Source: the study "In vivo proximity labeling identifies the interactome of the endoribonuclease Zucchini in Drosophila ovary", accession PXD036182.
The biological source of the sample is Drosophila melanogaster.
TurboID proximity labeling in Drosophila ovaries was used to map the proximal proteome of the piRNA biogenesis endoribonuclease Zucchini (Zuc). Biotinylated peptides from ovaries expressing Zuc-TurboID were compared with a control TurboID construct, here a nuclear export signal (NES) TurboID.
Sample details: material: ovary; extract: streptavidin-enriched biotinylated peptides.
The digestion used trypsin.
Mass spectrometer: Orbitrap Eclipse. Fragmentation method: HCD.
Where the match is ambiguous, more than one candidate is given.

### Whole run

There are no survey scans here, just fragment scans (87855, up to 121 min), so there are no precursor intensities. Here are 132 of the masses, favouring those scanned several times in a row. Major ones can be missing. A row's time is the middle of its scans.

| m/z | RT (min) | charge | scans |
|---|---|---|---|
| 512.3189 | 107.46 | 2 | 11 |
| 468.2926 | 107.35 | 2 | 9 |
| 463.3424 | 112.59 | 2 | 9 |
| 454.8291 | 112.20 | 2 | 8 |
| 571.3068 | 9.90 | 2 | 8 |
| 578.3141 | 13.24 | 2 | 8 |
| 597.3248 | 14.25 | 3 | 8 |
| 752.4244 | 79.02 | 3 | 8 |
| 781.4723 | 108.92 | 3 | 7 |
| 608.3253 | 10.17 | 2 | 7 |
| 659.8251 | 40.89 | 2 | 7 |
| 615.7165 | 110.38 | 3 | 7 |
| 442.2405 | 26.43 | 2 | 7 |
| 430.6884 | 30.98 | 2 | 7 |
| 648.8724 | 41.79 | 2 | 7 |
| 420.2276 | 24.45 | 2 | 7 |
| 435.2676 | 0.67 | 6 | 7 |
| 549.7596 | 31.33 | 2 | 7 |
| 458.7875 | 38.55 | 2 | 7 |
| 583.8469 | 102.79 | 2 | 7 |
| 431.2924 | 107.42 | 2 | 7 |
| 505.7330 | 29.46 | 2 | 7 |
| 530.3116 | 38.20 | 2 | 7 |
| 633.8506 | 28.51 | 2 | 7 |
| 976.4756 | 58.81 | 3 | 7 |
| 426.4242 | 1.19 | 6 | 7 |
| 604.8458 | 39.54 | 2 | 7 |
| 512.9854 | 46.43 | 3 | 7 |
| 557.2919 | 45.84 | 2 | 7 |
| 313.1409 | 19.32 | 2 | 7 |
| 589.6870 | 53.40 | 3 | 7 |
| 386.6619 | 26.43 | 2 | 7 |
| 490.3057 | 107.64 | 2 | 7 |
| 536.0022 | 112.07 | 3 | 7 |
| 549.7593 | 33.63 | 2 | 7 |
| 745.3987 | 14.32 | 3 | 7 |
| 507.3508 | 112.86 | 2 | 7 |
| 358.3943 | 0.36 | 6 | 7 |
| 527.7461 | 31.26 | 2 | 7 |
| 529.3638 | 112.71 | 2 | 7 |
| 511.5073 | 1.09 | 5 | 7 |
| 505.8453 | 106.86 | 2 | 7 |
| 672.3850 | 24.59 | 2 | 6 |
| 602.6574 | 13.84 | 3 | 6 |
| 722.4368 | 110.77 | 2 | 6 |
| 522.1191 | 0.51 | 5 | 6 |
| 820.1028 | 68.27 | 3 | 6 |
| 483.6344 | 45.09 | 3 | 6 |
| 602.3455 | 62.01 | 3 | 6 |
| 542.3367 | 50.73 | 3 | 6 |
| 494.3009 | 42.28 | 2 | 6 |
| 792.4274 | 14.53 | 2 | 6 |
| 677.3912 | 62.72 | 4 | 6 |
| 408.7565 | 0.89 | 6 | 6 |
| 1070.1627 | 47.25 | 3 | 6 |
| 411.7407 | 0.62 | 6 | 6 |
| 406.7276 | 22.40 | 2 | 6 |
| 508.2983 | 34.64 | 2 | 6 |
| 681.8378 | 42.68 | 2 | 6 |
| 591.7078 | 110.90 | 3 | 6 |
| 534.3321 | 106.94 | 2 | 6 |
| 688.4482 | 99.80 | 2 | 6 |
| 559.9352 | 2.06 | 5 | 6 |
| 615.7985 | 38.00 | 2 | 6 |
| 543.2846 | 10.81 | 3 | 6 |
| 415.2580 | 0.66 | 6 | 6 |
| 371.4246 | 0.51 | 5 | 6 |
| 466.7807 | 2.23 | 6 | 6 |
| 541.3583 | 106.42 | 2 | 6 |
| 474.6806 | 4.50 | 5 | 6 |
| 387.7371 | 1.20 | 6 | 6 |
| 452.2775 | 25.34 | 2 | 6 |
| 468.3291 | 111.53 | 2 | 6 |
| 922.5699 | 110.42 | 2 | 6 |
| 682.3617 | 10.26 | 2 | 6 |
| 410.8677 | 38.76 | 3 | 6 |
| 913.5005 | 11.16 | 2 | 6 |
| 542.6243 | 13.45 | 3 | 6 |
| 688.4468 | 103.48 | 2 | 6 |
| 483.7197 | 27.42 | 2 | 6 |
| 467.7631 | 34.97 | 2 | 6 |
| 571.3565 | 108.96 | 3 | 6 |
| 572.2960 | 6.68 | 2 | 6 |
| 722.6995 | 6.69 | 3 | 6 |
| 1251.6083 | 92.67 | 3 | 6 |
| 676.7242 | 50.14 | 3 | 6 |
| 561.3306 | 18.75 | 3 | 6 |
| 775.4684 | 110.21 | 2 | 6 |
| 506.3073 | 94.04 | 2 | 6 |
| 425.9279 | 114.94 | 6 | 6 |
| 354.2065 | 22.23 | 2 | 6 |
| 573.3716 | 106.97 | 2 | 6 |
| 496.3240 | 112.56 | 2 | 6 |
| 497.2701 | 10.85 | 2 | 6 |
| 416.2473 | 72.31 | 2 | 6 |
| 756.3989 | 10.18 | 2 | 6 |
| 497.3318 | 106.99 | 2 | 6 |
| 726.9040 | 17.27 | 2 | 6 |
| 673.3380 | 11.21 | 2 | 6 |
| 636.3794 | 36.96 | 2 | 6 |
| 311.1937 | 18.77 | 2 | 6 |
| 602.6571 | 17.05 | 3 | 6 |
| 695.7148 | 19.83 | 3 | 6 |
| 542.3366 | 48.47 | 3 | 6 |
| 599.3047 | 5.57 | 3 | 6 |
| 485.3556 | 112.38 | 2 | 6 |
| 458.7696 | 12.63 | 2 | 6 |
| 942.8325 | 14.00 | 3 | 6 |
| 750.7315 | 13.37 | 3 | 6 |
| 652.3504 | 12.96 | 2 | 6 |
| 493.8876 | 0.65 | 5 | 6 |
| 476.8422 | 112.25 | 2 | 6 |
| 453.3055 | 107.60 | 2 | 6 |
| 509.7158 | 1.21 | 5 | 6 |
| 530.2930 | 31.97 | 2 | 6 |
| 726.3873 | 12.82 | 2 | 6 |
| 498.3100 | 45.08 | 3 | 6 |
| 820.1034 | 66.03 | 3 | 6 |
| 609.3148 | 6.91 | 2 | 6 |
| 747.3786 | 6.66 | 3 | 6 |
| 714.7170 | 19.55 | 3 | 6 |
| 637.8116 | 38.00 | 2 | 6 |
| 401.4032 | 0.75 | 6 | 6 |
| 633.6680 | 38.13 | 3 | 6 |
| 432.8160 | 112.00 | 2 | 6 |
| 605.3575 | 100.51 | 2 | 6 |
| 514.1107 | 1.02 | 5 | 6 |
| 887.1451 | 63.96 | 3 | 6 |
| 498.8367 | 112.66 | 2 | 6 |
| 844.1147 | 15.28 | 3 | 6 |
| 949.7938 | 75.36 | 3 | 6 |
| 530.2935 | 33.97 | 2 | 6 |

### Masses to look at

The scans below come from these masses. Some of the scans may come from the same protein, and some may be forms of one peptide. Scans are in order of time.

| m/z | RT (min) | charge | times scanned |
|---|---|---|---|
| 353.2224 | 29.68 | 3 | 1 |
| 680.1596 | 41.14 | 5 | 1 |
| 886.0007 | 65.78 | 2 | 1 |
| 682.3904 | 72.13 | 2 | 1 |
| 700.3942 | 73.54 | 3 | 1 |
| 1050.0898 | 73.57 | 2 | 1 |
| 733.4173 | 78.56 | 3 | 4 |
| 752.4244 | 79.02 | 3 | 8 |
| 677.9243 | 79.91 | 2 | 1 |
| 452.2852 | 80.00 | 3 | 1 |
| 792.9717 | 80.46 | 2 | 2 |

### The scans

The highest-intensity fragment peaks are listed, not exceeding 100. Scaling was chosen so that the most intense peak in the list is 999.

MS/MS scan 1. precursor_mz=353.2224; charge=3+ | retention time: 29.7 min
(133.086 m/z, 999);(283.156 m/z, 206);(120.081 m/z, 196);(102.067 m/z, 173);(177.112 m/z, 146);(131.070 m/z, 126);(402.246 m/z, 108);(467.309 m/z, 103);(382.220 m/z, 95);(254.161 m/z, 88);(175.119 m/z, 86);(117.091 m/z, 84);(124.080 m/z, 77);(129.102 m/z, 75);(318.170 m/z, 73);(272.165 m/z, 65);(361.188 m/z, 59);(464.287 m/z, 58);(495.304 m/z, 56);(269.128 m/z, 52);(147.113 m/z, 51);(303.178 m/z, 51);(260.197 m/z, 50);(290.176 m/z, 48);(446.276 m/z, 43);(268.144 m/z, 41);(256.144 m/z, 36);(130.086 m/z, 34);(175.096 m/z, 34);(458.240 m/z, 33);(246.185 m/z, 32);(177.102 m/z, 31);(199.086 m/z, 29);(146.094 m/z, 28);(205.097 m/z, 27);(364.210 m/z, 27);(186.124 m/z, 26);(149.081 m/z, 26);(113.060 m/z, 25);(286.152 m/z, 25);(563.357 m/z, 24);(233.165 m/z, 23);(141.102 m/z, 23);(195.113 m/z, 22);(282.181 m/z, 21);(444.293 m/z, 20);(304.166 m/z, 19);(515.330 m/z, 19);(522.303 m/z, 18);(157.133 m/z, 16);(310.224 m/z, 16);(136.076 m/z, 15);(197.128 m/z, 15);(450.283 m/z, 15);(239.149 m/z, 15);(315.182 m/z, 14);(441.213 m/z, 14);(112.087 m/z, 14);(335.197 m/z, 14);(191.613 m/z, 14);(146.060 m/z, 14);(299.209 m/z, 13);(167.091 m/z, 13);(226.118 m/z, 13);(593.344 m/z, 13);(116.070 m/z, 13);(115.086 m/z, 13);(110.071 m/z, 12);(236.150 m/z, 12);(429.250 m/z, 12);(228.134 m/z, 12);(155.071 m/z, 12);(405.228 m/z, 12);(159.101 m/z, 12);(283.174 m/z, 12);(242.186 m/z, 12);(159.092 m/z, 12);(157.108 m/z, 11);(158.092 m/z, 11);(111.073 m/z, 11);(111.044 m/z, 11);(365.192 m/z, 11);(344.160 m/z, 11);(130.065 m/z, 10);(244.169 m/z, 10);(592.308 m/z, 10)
Fragment ions: 147.113 y1 | 260.197 y2 | 464.287 y4 | 563.357 y5 | 282.181 y5(2+) | 254.161 b2 | 382.220 b3 | 191.613 b3(2+) | 495.304 b4 | 129.102 y1-18 | 130.086 y1-17 | 242.186 y2-18 | 446.276 y4-18 | 236.150 b2-18 | 364.210 b3-18 | 365.192 b3-17 | 239.149 b4-18(2+) | 467.309 a4 | 112.087 imm. R-17 | 120.081 imm. F
What it could be:
1) RPQIVGFLK (very high)
Protein: Ribosomal RNA-processing protein 42 (Rrp42, Q29QQ9)

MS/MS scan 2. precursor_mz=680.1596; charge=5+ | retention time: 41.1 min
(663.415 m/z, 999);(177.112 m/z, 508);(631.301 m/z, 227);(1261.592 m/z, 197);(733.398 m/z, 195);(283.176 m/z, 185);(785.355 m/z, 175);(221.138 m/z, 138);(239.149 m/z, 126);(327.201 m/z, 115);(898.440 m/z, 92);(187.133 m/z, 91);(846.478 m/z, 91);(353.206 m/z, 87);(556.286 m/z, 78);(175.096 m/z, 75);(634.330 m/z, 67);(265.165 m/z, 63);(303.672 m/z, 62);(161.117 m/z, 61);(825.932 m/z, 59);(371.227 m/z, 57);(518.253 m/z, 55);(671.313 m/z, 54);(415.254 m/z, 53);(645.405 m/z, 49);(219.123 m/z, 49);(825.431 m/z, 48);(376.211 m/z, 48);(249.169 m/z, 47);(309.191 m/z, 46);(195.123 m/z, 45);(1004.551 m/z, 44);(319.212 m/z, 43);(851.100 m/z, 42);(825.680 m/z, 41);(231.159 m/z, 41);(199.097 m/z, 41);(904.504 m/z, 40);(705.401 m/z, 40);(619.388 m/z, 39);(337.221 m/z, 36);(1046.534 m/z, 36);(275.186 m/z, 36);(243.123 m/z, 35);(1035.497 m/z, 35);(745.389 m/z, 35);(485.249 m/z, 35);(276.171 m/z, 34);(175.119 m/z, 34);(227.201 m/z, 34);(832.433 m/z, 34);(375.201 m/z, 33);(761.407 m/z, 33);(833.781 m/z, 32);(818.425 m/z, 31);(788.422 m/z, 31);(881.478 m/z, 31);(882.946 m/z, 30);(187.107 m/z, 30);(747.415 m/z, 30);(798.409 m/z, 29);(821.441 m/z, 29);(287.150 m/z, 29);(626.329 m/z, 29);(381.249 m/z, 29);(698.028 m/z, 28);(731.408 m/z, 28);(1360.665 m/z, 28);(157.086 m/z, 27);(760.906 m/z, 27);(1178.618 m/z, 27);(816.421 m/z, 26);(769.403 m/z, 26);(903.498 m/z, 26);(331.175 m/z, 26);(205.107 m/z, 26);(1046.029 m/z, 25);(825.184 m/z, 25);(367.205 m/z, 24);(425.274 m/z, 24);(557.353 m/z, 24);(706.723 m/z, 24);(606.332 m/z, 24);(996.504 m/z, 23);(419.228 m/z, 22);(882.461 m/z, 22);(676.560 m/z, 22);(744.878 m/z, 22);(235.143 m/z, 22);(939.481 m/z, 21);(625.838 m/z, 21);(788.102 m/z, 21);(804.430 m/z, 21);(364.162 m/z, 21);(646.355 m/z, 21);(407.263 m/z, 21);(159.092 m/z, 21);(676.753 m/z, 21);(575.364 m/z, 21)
Fragment ions: 175.119 y1 | 485.249 y3 | 556.286 y4 | 671.313 y5 | 785.355 y6 | 898.440 y7 | 1035.497 y8 | 518.253 y8(2+) | 1261.592 y10 | 631.301 y10(2+) | 1360.665 y11 | 744.878 y12(2+) | 818.425 y13(2+) | 626.329 y16(3+) | 996.504 y17(2+) | 1046.029 y18(2+) | 769.403 y20(3+) | 798.409 y21(3+) | 851.100 y23(3+) | 187.107 b2 | 634.330 b5 | 733.398 b6 | 367.205 b6(2+) | 846.478 b7 | 903.498 b8 | 1004.551 b9 | 1178.618 b11 | 760.906 b14(2+) | 881.478 b17(2+) | 788.102 b22(3+) | 833.781 b23(3+) | 606.332 a5 | 705.401 a6 | 676.560 precursor-18(5+) | 676.753 precursor-17(5+) | 364.162 PEH internal | 371.227 VIGT internal | 761.407 b14(2+) 13C | 1046.534 y18(2+) 13C
What it could be:
1) VSQRYVIGTSSKVDLGAFKVPEHLNDAYFR (very high)
Protein: Large ribosomal subunit protein eL6 (RpL6, Q9V9W3)

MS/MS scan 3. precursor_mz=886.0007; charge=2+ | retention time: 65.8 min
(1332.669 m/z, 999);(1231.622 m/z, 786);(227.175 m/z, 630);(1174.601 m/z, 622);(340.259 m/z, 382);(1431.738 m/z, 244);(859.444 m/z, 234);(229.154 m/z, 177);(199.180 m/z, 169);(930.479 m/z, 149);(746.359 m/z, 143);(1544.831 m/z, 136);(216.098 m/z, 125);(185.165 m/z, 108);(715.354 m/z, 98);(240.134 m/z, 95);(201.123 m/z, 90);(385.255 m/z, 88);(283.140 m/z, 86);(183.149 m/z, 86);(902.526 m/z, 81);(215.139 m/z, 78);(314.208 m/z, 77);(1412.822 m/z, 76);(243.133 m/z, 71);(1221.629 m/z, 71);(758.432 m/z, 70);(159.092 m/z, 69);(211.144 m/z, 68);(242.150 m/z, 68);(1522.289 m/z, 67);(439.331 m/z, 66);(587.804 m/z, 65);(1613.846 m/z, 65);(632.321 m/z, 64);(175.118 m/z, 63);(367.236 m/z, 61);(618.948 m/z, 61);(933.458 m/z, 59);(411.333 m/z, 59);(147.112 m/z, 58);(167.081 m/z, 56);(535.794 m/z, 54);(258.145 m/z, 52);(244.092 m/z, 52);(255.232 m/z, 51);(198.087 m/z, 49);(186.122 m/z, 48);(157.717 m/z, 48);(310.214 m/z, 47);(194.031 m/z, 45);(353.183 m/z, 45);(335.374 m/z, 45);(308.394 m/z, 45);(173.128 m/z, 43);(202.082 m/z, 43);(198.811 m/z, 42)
Fragment ions: 175.118 y1 | 385.255 y3 | 632.321 y5 | 746.359 y6 | 859.444 y7 | 930.479 y8 | 1174.601 y10 | 587.804 y10(2+) | 1231.622 y11 | 1332.669 y12 | 1431.738 y13 | 1544.831 y14 | 227.175 b2 | 340.259 b3 | 439.331 b4 | 199.180 a2 | 411.333 a4 | 173.128 VT-28 internal | 183.149 PL-28 internal | 201.123 VT internal | 202.082 NS internal | 211.144 PL internal | 240.134 VTG-18 internal | 258.145 VTG internal | 314.208 LVT internal
What it could be:
1) LLLVTGPFALNSC(+57.02)PLR (very high)
Protein: Large ribosomal subunit protein eL6 (RpL6, Q9V9W3)

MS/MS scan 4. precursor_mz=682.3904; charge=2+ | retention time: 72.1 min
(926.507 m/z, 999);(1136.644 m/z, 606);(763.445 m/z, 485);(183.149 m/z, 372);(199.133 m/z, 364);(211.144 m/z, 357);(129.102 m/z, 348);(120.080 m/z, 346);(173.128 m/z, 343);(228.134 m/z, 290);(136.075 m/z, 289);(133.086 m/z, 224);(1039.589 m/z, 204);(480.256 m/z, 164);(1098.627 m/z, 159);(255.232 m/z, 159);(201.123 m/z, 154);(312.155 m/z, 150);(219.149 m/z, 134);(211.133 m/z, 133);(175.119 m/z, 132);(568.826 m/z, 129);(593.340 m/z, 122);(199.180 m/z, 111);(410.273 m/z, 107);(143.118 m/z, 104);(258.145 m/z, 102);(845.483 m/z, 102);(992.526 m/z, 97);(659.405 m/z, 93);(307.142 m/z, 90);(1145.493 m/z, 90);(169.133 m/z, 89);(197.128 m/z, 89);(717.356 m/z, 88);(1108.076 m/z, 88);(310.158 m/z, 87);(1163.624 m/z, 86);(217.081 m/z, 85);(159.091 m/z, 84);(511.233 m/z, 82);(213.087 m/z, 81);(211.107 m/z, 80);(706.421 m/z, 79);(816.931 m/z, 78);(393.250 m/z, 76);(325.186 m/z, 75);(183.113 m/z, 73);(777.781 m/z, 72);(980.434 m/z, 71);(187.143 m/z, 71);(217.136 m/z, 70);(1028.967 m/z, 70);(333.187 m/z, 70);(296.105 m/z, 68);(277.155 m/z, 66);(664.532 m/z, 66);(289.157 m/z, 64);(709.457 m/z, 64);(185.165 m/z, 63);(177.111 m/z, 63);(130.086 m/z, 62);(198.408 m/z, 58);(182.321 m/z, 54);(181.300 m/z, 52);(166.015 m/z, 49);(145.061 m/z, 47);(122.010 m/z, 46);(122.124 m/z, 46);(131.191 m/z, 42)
Fragment ions: 175.119 y1 | 333.187 y3 | 480.256 y4 | 593.340 y5 | 706.421 y6 | 763.445 y7 | 926.507 y8 | 1039.589 y9 | 1136.644 y10 | 568.826 y10(2+) | 228.134 b2 | 325.186 b3 | 211.107 b2-17 | 120.080 imm. F | 136.075 imm. Y
What it could be:
1) LNPLYGLLFASR (very high)
Protein: tRNA (32-2'-O)-methyltransferase regulator THADA (THADA, Q9VWB9)

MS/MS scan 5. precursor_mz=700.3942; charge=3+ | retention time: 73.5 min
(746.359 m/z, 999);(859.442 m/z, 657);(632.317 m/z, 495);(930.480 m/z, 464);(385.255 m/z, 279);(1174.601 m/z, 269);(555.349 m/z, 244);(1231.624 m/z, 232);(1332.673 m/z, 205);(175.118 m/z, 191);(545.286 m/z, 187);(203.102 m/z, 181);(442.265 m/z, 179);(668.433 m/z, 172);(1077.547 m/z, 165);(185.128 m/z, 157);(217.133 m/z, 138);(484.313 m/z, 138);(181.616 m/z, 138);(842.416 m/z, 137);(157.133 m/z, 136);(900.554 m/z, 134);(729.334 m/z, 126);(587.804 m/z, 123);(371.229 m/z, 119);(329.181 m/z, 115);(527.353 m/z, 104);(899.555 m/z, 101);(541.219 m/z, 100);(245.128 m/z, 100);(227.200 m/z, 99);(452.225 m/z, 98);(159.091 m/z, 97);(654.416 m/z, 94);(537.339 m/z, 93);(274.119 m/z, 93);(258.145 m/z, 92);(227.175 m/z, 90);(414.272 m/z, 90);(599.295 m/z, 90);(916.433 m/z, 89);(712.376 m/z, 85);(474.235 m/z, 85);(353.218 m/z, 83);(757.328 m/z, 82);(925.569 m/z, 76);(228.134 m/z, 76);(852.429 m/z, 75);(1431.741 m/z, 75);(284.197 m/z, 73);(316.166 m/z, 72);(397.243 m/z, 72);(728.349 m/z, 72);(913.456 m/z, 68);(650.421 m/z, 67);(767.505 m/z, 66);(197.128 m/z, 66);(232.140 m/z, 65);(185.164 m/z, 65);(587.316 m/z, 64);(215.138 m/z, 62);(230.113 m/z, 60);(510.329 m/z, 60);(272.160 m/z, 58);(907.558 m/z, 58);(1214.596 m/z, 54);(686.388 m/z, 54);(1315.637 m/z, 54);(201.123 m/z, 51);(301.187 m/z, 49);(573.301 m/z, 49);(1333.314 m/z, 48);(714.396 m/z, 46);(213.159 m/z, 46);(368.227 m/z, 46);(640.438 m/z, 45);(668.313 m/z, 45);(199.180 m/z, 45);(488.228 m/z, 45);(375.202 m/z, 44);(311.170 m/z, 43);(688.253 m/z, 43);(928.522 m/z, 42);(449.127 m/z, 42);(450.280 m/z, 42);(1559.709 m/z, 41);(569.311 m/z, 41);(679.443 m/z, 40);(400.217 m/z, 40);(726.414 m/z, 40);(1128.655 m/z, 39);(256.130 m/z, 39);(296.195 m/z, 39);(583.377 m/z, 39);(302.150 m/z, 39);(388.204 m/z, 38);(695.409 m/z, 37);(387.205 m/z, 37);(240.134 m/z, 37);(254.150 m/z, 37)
Against scan 3, the neutral mass is about 328.17 Da heavier. Recurring here: scan 3's y6, y7, y8, y10, y10(2+), y11, y12 and y13. Shifted by that mass: that scan's b2 to 555.349 (b6 here), b3 to 668.433 (b7 here), b4 to 767.505 (b8 here).
Fragment ions: 175.118 y1 | 385.255 y3 | 545.286 y4 | 632.317 y5 | 746.359 y6 | 859.442 y7 | 930.480 y8 | 1077.547 y9 | 1174.601 y10 | 587.804 y10(2+) | 1231.624 y11 | 1332.673 y12 | 1431.741 y13 | 185.128 b2 | 272.160 b3 | 329.181 b4 | 442.265 b5 | 555.349 b6 | 668.433 b7 | 767.505 b8 | 925.569 b10 | 368.227 y3-17 | 728.349 y6-18 | 729.334 y6-17 | 842.416 y7-17 | 913.456 y8-17 | 1214.596 y11-17 | 1315.637 y12-17 | 254.150 b3-18 | 311.170 b4-18 | 537.339 b6-18 | 650.421 b7-18 | 907.558 b10-18 | 157.133 a2 | 301.187 a4 | 414.272 a5 | 527.353 a6 | 640.438 a7 | 185.164 LV-28 internal | 199.180 LL-28 internal | 201.123 VT internal | 213.159 LV internal | 217.133 PF-28 internal | 227.175 LL internal | 228.134 LN internal | 240.134 SGL-18 internal | 245.128 PF internal | 256.130 TGP internal | 258.145 SGL internal | 284.197 GLL internal | 302.150 GPF internal | 316.166 PFA internal | 371.229 SGLL internal
What it could be:
1) LASGLLLVTGPFALNSC(+57.02)PLR (very high)
Protein: Large ribosomal subunit protein eL6 (RpL6, Q9V9W3)

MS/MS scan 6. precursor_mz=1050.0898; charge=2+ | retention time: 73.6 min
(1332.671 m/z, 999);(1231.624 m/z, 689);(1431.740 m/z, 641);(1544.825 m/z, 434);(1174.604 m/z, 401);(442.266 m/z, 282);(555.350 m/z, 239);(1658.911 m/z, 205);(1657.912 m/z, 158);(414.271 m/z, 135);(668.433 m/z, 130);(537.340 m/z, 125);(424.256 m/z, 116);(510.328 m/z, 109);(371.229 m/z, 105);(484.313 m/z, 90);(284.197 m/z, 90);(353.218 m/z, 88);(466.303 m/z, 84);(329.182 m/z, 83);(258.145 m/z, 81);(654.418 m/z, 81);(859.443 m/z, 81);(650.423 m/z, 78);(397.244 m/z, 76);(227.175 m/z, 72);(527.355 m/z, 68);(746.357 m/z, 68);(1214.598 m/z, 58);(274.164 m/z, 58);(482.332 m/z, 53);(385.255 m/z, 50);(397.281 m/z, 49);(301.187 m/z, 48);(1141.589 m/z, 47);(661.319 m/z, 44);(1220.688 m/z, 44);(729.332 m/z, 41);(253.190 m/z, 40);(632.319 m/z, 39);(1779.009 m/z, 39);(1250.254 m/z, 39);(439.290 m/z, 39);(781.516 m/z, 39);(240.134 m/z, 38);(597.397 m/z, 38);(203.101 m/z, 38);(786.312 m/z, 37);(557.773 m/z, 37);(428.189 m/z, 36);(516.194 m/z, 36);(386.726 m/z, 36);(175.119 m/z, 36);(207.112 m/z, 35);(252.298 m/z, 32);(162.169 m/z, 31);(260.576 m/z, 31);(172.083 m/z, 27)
Same neutral mass as scan 5, at another charge and at about the same time. The peaks in common include scan 5's y3, y5, y6, y7, y10, y11, y12 and y13.
Fragment ions: 175.119 y1 | 385.255 y3 | 632.319 y5 | 746.357 y6 | 859.443 y7 | 1174.604 y10 | 1231.624 y11 | 1332.671 y12 | 1431.740 y13 | 1544.825 y14 | 1657.912 y15 | 329.182 b4 | 442.266 b5 | 555.350 b6 | 668.433 b7 | 729.332 y6-17 | 1214.598 y11-17 | 424.256 b5-18 | 537.340 b6-18 | 650.423 b7-18 | 301.187 a4 | 414.271 a5 | 527.355 a6 | 227.175 LL internal | 240.134 SGL-18 internal | 258.145 SGL internal | 284.197 GLL internal | 371.229 SGLL internal | 397.281 GLLL internal | 1658.911 y15 13C
What it could be:
1) LASGLLLVTGPFALNSC(+57.02)PLR (very high)
Protein: Large ribosomal subunit protein eL6 (RpL6, Q9V9W3)

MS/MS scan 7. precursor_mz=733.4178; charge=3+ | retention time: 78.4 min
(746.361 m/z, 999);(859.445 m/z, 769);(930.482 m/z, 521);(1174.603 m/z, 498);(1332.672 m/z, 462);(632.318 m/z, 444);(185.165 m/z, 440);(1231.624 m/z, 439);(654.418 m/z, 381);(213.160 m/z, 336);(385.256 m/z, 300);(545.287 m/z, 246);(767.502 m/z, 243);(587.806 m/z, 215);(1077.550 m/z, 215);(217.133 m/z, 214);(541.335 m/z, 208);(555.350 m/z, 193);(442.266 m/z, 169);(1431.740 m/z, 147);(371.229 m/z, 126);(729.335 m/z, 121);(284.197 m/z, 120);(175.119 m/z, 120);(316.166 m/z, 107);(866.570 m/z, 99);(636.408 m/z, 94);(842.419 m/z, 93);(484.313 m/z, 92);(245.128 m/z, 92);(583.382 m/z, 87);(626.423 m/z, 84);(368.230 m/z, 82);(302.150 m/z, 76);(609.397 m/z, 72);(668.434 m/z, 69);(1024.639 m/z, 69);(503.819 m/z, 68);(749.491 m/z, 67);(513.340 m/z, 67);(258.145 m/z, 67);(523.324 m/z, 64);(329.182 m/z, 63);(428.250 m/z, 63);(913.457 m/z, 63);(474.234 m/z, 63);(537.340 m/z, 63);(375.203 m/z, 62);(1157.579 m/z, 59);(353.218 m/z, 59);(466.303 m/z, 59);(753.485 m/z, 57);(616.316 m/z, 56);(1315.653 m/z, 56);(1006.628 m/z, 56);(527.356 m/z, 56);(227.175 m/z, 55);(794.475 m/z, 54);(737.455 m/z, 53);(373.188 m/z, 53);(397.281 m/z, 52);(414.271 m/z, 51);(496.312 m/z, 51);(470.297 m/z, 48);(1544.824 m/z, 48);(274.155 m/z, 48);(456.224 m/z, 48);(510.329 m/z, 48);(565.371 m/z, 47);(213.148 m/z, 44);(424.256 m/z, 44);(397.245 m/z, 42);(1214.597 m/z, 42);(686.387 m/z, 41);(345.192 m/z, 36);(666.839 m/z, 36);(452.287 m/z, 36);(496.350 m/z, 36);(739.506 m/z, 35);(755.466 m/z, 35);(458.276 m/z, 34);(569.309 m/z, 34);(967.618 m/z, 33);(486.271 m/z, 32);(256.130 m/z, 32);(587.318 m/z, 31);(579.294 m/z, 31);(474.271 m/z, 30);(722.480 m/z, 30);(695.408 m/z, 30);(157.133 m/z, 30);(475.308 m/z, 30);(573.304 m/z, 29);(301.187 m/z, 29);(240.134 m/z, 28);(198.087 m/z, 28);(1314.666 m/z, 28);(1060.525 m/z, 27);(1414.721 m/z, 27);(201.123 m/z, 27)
Compared with scan 6, this peptide measures about 99.07 Da heavier. Recurring here: that scan's y5, y6, y7, y10, y11, y12, y13 and y14. Moved by the same mass: scan 6's b4 to 428.250 (b5 here), b5 to 541.335 (b6 here), b6 to 654.418 (b7 here), b7 to 767.502 (b8 here).
Fragment ions: 175.119 y1 | 385.256 y3 | 545.287 y4 | 632.318 y5 | 746.361 y6 | 859.445 y7 | 930.482 y8 | 1077.550 y9 | 1174.603 y10 | 587.806 y10(2+) | 1231.624 y11 | 616.316 y11(2+) | 1332.672 y12 | 666.839 y12(2+) | 1431.740 y13 | 1544.824 y14 | 213.160 b2 | 284.197 b3 | 371.229 b4 | 428.250 b5 | 541.335 b6 | 654.418 b7 | 767.502 b8 | 866.570 b9 | 967.618 b10 | 1024.639 b11 | 368.230 y3-17 | 729.335 y6-17 | 842.419 y7-17 | 913.457 y8-17 | 1060.525 y9-17 | 1157.579 y10-17 | 579.294 y10-17(2+) | 1214.597 y11-17 | 1314.666 y12-18 | 1315.653 y12-17 | 1414.721 y13-17 | 353.218 b4-18 | 523.324 b6-18 | 636.408 b7-18 | 749.491 b8-18 | 1006.628 b11-18 | 185.165 a2 | 513.340 a6 | 626.423 a7 | 739.506 a8 | 201.123 VT internal | 217.133 PF-28 internal | 227.175 LL internal | 240.134 SGL-18 internal | 245.128 PF internal | 256.130 TGP internal | 258.145 SGL internal | 302.150 GPF internal | 316.166 PFA internal | 329.182 LASG internal | 373.188 GPFA internal | 397.281 GLLL internal
What it could be:
1) VLASGLLLVTGPFALNSC(+57.02)PLR (very high)
Protein: Large ribosomal subunit protein eL6 (RpL6, Q9V9W3)

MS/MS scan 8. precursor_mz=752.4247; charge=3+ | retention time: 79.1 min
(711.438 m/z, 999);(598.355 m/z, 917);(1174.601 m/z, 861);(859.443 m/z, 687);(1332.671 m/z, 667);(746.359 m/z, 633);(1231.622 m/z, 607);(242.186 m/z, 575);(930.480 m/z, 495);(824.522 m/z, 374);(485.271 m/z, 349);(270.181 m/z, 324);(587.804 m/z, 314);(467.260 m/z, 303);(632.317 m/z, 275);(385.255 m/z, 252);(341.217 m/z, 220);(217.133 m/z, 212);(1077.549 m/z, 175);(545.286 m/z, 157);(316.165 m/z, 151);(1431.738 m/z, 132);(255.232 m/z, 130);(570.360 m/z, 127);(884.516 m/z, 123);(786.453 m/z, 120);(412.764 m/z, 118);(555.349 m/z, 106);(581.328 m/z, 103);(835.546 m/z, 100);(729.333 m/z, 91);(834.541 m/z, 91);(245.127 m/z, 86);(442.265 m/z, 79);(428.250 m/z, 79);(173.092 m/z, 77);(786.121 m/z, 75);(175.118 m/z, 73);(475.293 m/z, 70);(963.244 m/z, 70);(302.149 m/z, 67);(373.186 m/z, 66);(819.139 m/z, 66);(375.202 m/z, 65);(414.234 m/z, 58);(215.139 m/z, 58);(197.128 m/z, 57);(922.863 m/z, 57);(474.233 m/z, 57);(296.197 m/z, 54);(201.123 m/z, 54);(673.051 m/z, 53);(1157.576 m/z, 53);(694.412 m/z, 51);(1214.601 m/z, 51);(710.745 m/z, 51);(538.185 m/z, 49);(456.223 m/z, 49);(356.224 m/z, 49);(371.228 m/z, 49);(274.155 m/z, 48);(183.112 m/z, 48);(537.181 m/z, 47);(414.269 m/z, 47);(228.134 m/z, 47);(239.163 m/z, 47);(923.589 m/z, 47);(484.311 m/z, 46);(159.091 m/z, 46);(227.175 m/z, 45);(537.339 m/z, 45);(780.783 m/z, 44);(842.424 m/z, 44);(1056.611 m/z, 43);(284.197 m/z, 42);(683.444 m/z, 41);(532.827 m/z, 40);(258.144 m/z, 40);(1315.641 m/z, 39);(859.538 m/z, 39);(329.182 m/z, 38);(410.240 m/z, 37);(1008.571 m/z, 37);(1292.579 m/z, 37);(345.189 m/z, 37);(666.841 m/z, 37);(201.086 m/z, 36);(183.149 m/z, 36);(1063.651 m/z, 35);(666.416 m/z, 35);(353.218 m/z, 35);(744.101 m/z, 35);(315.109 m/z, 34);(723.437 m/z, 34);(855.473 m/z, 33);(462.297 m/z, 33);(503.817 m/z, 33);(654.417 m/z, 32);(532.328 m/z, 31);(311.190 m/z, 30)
Against scan 7, the neutral mass is about 57.02 Da heavier. The peaks in common include scan 7's y8, y9, y10, y10(2+), y11, y12, y12(2+) and y13. Moved by the same mass: scan 7's b2 to 270.181, b3 to 341.217, b4 to 428.250, b5 to 485.271, b6 to 598.355.
Fragment ions: 175.118 y1 | 385.255 y3 | 545.286 y4 | 632.317 y5 | 746.359 y6 | 859.443 y7 | 930.480 y8 | 1077.549 y9 | 1174.601 y10 | 587.804 y10(2+) | 1231.622 y11 | 1332.671 y12 | 666.841 y12(2+) | 1431.738 y13 | 270.181 b2 | 341.217 b3 | 428.250 b4 | 485.271 b5 | 598.355 b6 | 711.438 b7 | 824.522 b8 | 923.589 b9 | 729.333 y6-17 | 842.424 y7-17 | 1157.576 y10-17 | 1214.601 y11-17 | 1315.641 y12-17 | 410.240 b4-18 | 467.260 b5-18 | 1063.651 b11-18 | 242.186 a2 | 570.360 a6 | 683.444 a7 | 183.112 VT-18 internal | 201.123 VT internal | 217.133 PF-28 internal | 227.175 LL internal | 228.134 LN internal | 245.127 PF internal | 258.144 SGL internal | 284.197 GLL internal | 302.149 GPF internal | 316.165 PFA internal | 329.182 LASG internal | 371.228 SGLL internal | 373.186 GPFA internal
What it could be:
1) (+57.02)-VLASGLLLVTGPFALNSC(+57.02)PLR (low)
Protein: Large ribosomal subunit protein eL6 (RpL6, Q9V9W3), if the peptide is right

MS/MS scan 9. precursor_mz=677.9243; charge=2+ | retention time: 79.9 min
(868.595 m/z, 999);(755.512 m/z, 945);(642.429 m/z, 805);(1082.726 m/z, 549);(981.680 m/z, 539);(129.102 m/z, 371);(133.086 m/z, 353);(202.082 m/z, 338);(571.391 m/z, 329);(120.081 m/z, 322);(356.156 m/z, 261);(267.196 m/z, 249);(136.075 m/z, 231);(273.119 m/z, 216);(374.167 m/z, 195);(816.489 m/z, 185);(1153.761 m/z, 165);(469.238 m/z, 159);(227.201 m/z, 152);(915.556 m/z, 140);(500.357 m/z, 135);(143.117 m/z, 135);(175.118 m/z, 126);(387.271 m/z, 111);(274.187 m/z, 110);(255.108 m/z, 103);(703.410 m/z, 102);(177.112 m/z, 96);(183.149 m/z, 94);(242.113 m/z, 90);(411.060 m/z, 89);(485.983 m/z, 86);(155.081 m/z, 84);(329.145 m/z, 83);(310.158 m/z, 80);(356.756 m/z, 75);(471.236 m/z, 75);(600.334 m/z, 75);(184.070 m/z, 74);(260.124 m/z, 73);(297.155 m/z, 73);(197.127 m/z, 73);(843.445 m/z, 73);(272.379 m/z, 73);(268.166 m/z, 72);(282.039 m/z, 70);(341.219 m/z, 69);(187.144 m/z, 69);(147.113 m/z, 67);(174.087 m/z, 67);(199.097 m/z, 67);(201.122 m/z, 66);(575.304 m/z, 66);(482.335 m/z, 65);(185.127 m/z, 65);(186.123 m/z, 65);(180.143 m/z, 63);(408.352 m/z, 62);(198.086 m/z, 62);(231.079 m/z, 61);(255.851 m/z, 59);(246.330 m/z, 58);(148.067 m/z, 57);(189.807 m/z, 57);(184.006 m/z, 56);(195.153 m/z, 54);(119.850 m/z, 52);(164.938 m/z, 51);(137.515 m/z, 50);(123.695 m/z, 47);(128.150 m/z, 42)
Fragment ions: 175.118 y1 | 274.187 y2 | 387.271 y3 | 500.357 y4 | 571.391 y5 | 642.429 y6 | 755.512 y7 | 868.595 y8 | 981.680 y9 | 1082.726 y10 | 1153.761 y11 | 202.082 b2 | 273.119 b3 | 374.167 b4 | 600.334 b6 | 184.070 b2-18 | 255.108 b3-18 | 356.156 b4-18 | 469.238 b5-18 | 174.087 a2 | 185.127 LA internal | 242.113 SAT-18 internal | 260.124 SAT internal
What it could be:
1) NSATLLLAALIVR (very high)
Protein: tRNA (32-2'-O)-methyltransferase regulator THADA (THADA, Q9VWB9)

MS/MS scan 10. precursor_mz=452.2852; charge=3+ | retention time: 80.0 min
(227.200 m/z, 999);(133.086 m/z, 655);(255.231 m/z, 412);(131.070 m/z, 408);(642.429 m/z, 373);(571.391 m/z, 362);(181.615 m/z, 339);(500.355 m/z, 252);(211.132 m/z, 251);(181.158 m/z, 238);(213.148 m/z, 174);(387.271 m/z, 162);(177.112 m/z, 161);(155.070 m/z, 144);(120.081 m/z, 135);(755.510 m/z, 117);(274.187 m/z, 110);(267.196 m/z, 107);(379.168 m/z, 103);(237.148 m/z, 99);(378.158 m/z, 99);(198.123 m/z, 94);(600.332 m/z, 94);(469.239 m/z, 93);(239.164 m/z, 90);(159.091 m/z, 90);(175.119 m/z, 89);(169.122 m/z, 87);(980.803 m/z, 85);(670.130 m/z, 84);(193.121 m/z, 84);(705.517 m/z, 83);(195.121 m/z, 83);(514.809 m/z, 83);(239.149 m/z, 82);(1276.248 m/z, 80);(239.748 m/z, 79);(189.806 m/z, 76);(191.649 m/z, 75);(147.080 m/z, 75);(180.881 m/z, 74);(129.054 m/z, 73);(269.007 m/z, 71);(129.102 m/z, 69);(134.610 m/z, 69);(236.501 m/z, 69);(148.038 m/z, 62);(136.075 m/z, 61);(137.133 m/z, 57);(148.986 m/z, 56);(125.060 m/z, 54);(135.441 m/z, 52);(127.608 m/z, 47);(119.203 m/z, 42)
Same neutral mass as scan 9, at another charge and at about the same time. Shared peaks include that scan's b6, y1, y2, y3, y4, y5, y6 and y7.
Fragment ions: 175.119 y1 | 274.187 y2 | 387.271 y3 | 500.355 y4 | 571.391 y5 | 642.429 y6 | 755.510 y7 | 600.332 b6 | 469.239 b5-18
What it could be:
1) NSATLLLAALIVR (very high)
Protein: tRNA (32-2'-O)-methyltransferase regulator THADA (THADA, Q9VWB9)

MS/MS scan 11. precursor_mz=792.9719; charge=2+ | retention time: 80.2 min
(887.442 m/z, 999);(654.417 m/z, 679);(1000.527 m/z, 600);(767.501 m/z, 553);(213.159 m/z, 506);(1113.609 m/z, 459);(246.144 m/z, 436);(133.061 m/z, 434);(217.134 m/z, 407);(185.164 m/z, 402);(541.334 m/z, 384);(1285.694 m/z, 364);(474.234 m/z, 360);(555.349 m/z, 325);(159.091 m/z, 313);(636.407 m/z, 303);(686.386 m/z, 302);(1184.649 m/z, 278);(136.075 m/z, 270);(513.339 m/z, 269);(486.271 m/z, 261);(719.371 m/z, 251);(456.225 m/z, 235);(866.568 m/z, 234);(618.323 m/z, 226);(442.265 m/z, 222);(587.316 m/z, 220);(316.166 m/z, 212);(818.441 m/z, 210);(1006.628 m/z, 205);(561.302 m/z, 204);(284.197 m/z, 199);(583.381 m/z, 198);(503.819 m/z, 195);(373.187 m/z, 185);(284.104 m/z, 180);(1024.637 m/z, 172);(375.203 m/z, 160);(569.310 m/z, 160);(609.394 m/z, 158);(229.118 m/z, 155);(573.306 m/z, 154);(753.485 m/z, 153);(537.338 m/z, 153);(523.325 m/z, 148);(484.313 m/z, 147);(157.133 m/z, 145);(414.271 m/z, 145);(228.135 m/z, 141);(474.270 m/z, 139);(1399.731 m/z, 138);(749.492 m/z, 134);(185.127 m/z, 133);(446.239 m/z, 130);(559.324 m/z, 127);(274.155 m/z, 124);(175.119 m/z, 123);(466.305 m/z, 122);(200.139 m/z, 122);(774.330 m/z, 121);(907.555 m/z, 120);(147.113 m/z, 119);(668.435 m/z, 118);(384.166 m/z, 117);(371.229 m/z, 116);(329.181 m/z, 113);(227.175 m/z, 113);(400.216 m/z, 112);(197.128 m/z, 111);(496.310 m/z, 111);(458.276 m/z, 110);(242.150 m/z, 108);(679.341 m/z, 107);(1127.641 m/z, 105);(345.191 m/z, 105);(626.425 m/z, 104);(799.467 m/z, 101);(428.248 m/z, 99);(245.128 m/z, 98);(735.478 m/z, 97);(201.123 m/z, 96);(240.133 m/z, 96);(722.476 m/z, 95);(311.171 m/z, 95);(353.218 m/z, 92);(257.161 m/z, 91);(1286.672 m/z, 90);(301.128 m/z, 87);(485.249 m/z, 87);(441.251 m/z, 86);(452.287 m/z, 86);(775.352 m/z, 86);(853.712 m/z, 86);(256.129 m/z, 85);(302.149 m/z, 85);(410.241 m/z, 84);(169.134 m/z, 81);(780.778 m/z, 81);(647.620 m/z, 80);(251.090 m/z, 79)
Relative to scan 7, the neutral mass is about 613.30 Da lighter. Recurring here: that scan's b3, b4, b5, b6, b7, b8, b9 and b11. Shifted by that mass: that scan's y6 to 133.061 (y1 here), y7 to 246.144 (y2 here), y10 to 561.302 (y5 here), y11 to 618.323 (y6 here), y12 to 719.371 (y7 here).
Fragment ions: 133.061 y1 | 246.144 y2 | 561.302 y5 | 618.323 y6 | 719.371 y7 | 818.441 y8 | 213.159 b2 | 284.197 b3 | 371.229 b4 | 428.248 b5 | 541.334 b6 | 654.417 b7 | 767.501 b8 | 866.568 b9 | 1024.637 b11 | 228.135 y2-18 | 229.118 y2-17 | 446.239 y4-18 | 353.218 b4-18 | 410.241 b5-18 | 523.325 b6-18 | 636.407 b7-18 | 749.492 b8-18 | 1006.628 b11-18 | 185.164 a2 | 513.339 a6 | 626.425 a7 | 256.129 TGP internal | 302.149 GPF internal | 316.166 PFA internal | 329.181 LASG internal | 373.187 GPFA internal
What it could be:
1) VLASGLLLVTGPFALN (very high)
Protein: Large ribosomal subunit protein eL6 (RpL6, Q9V9W3)

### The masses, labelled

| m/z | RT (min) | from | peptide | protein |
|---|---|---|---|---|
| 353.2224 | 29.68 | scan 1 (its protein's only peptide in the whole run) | RPQIVGFLK | Rrp42 (rests on one peptide) |
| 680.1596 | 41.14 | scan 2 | VSQRYVIGTSSKVDLGAFKVPEHLNDAYFR | RpL6 |
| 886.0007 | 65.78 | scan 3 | LLLVTGPFALNSC(+57.02)PLR | RpL6 |
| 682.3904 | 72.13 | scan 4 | LNPLYGLLFASR | THADA |
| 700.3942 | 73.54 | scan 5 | LASGLLLVTGPFALNSC(+57.02)PLR | RpL6 |
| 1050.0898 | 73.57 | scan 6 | LASGLLLVTGPFALNSC(+57.02)PLR | RpL6 |
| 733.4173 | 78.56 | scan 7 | VLASGLLLVTGPFALNSC(+57.02)PLR | RpL6 |
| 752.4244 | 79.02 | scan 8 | (+57.02)-VLASGLLLVTGPFALNSC(+57.02)PLR (uncertain) | RpL6, if the peptide is right |
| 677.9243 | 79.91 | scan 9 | NSATLLLAALIVR | THADA |
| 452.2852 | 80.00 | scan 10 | NSATLLLAALIVR | THADA |
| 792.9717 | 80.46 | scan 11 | VLASGLLLVTGPFALN | RpL6 |

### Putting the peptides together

- Scans 2, 3, 5, 6, 7 and 11: 5 peptides of Large ribosomal subunit protein eL6 (RpL6, Q9V9W3). These scans cover residues 137-157 and 159-188 of its 262 residues. Scan 8 may belong here too.
- Scans 4, 9 and 10: 2 peptides of tRNA (32-2'-O)-methyltransferase regulator THADA (THADA, Q9VWB9). These scans cover residues 808-819 and 1116-1128 of its 1746 residues.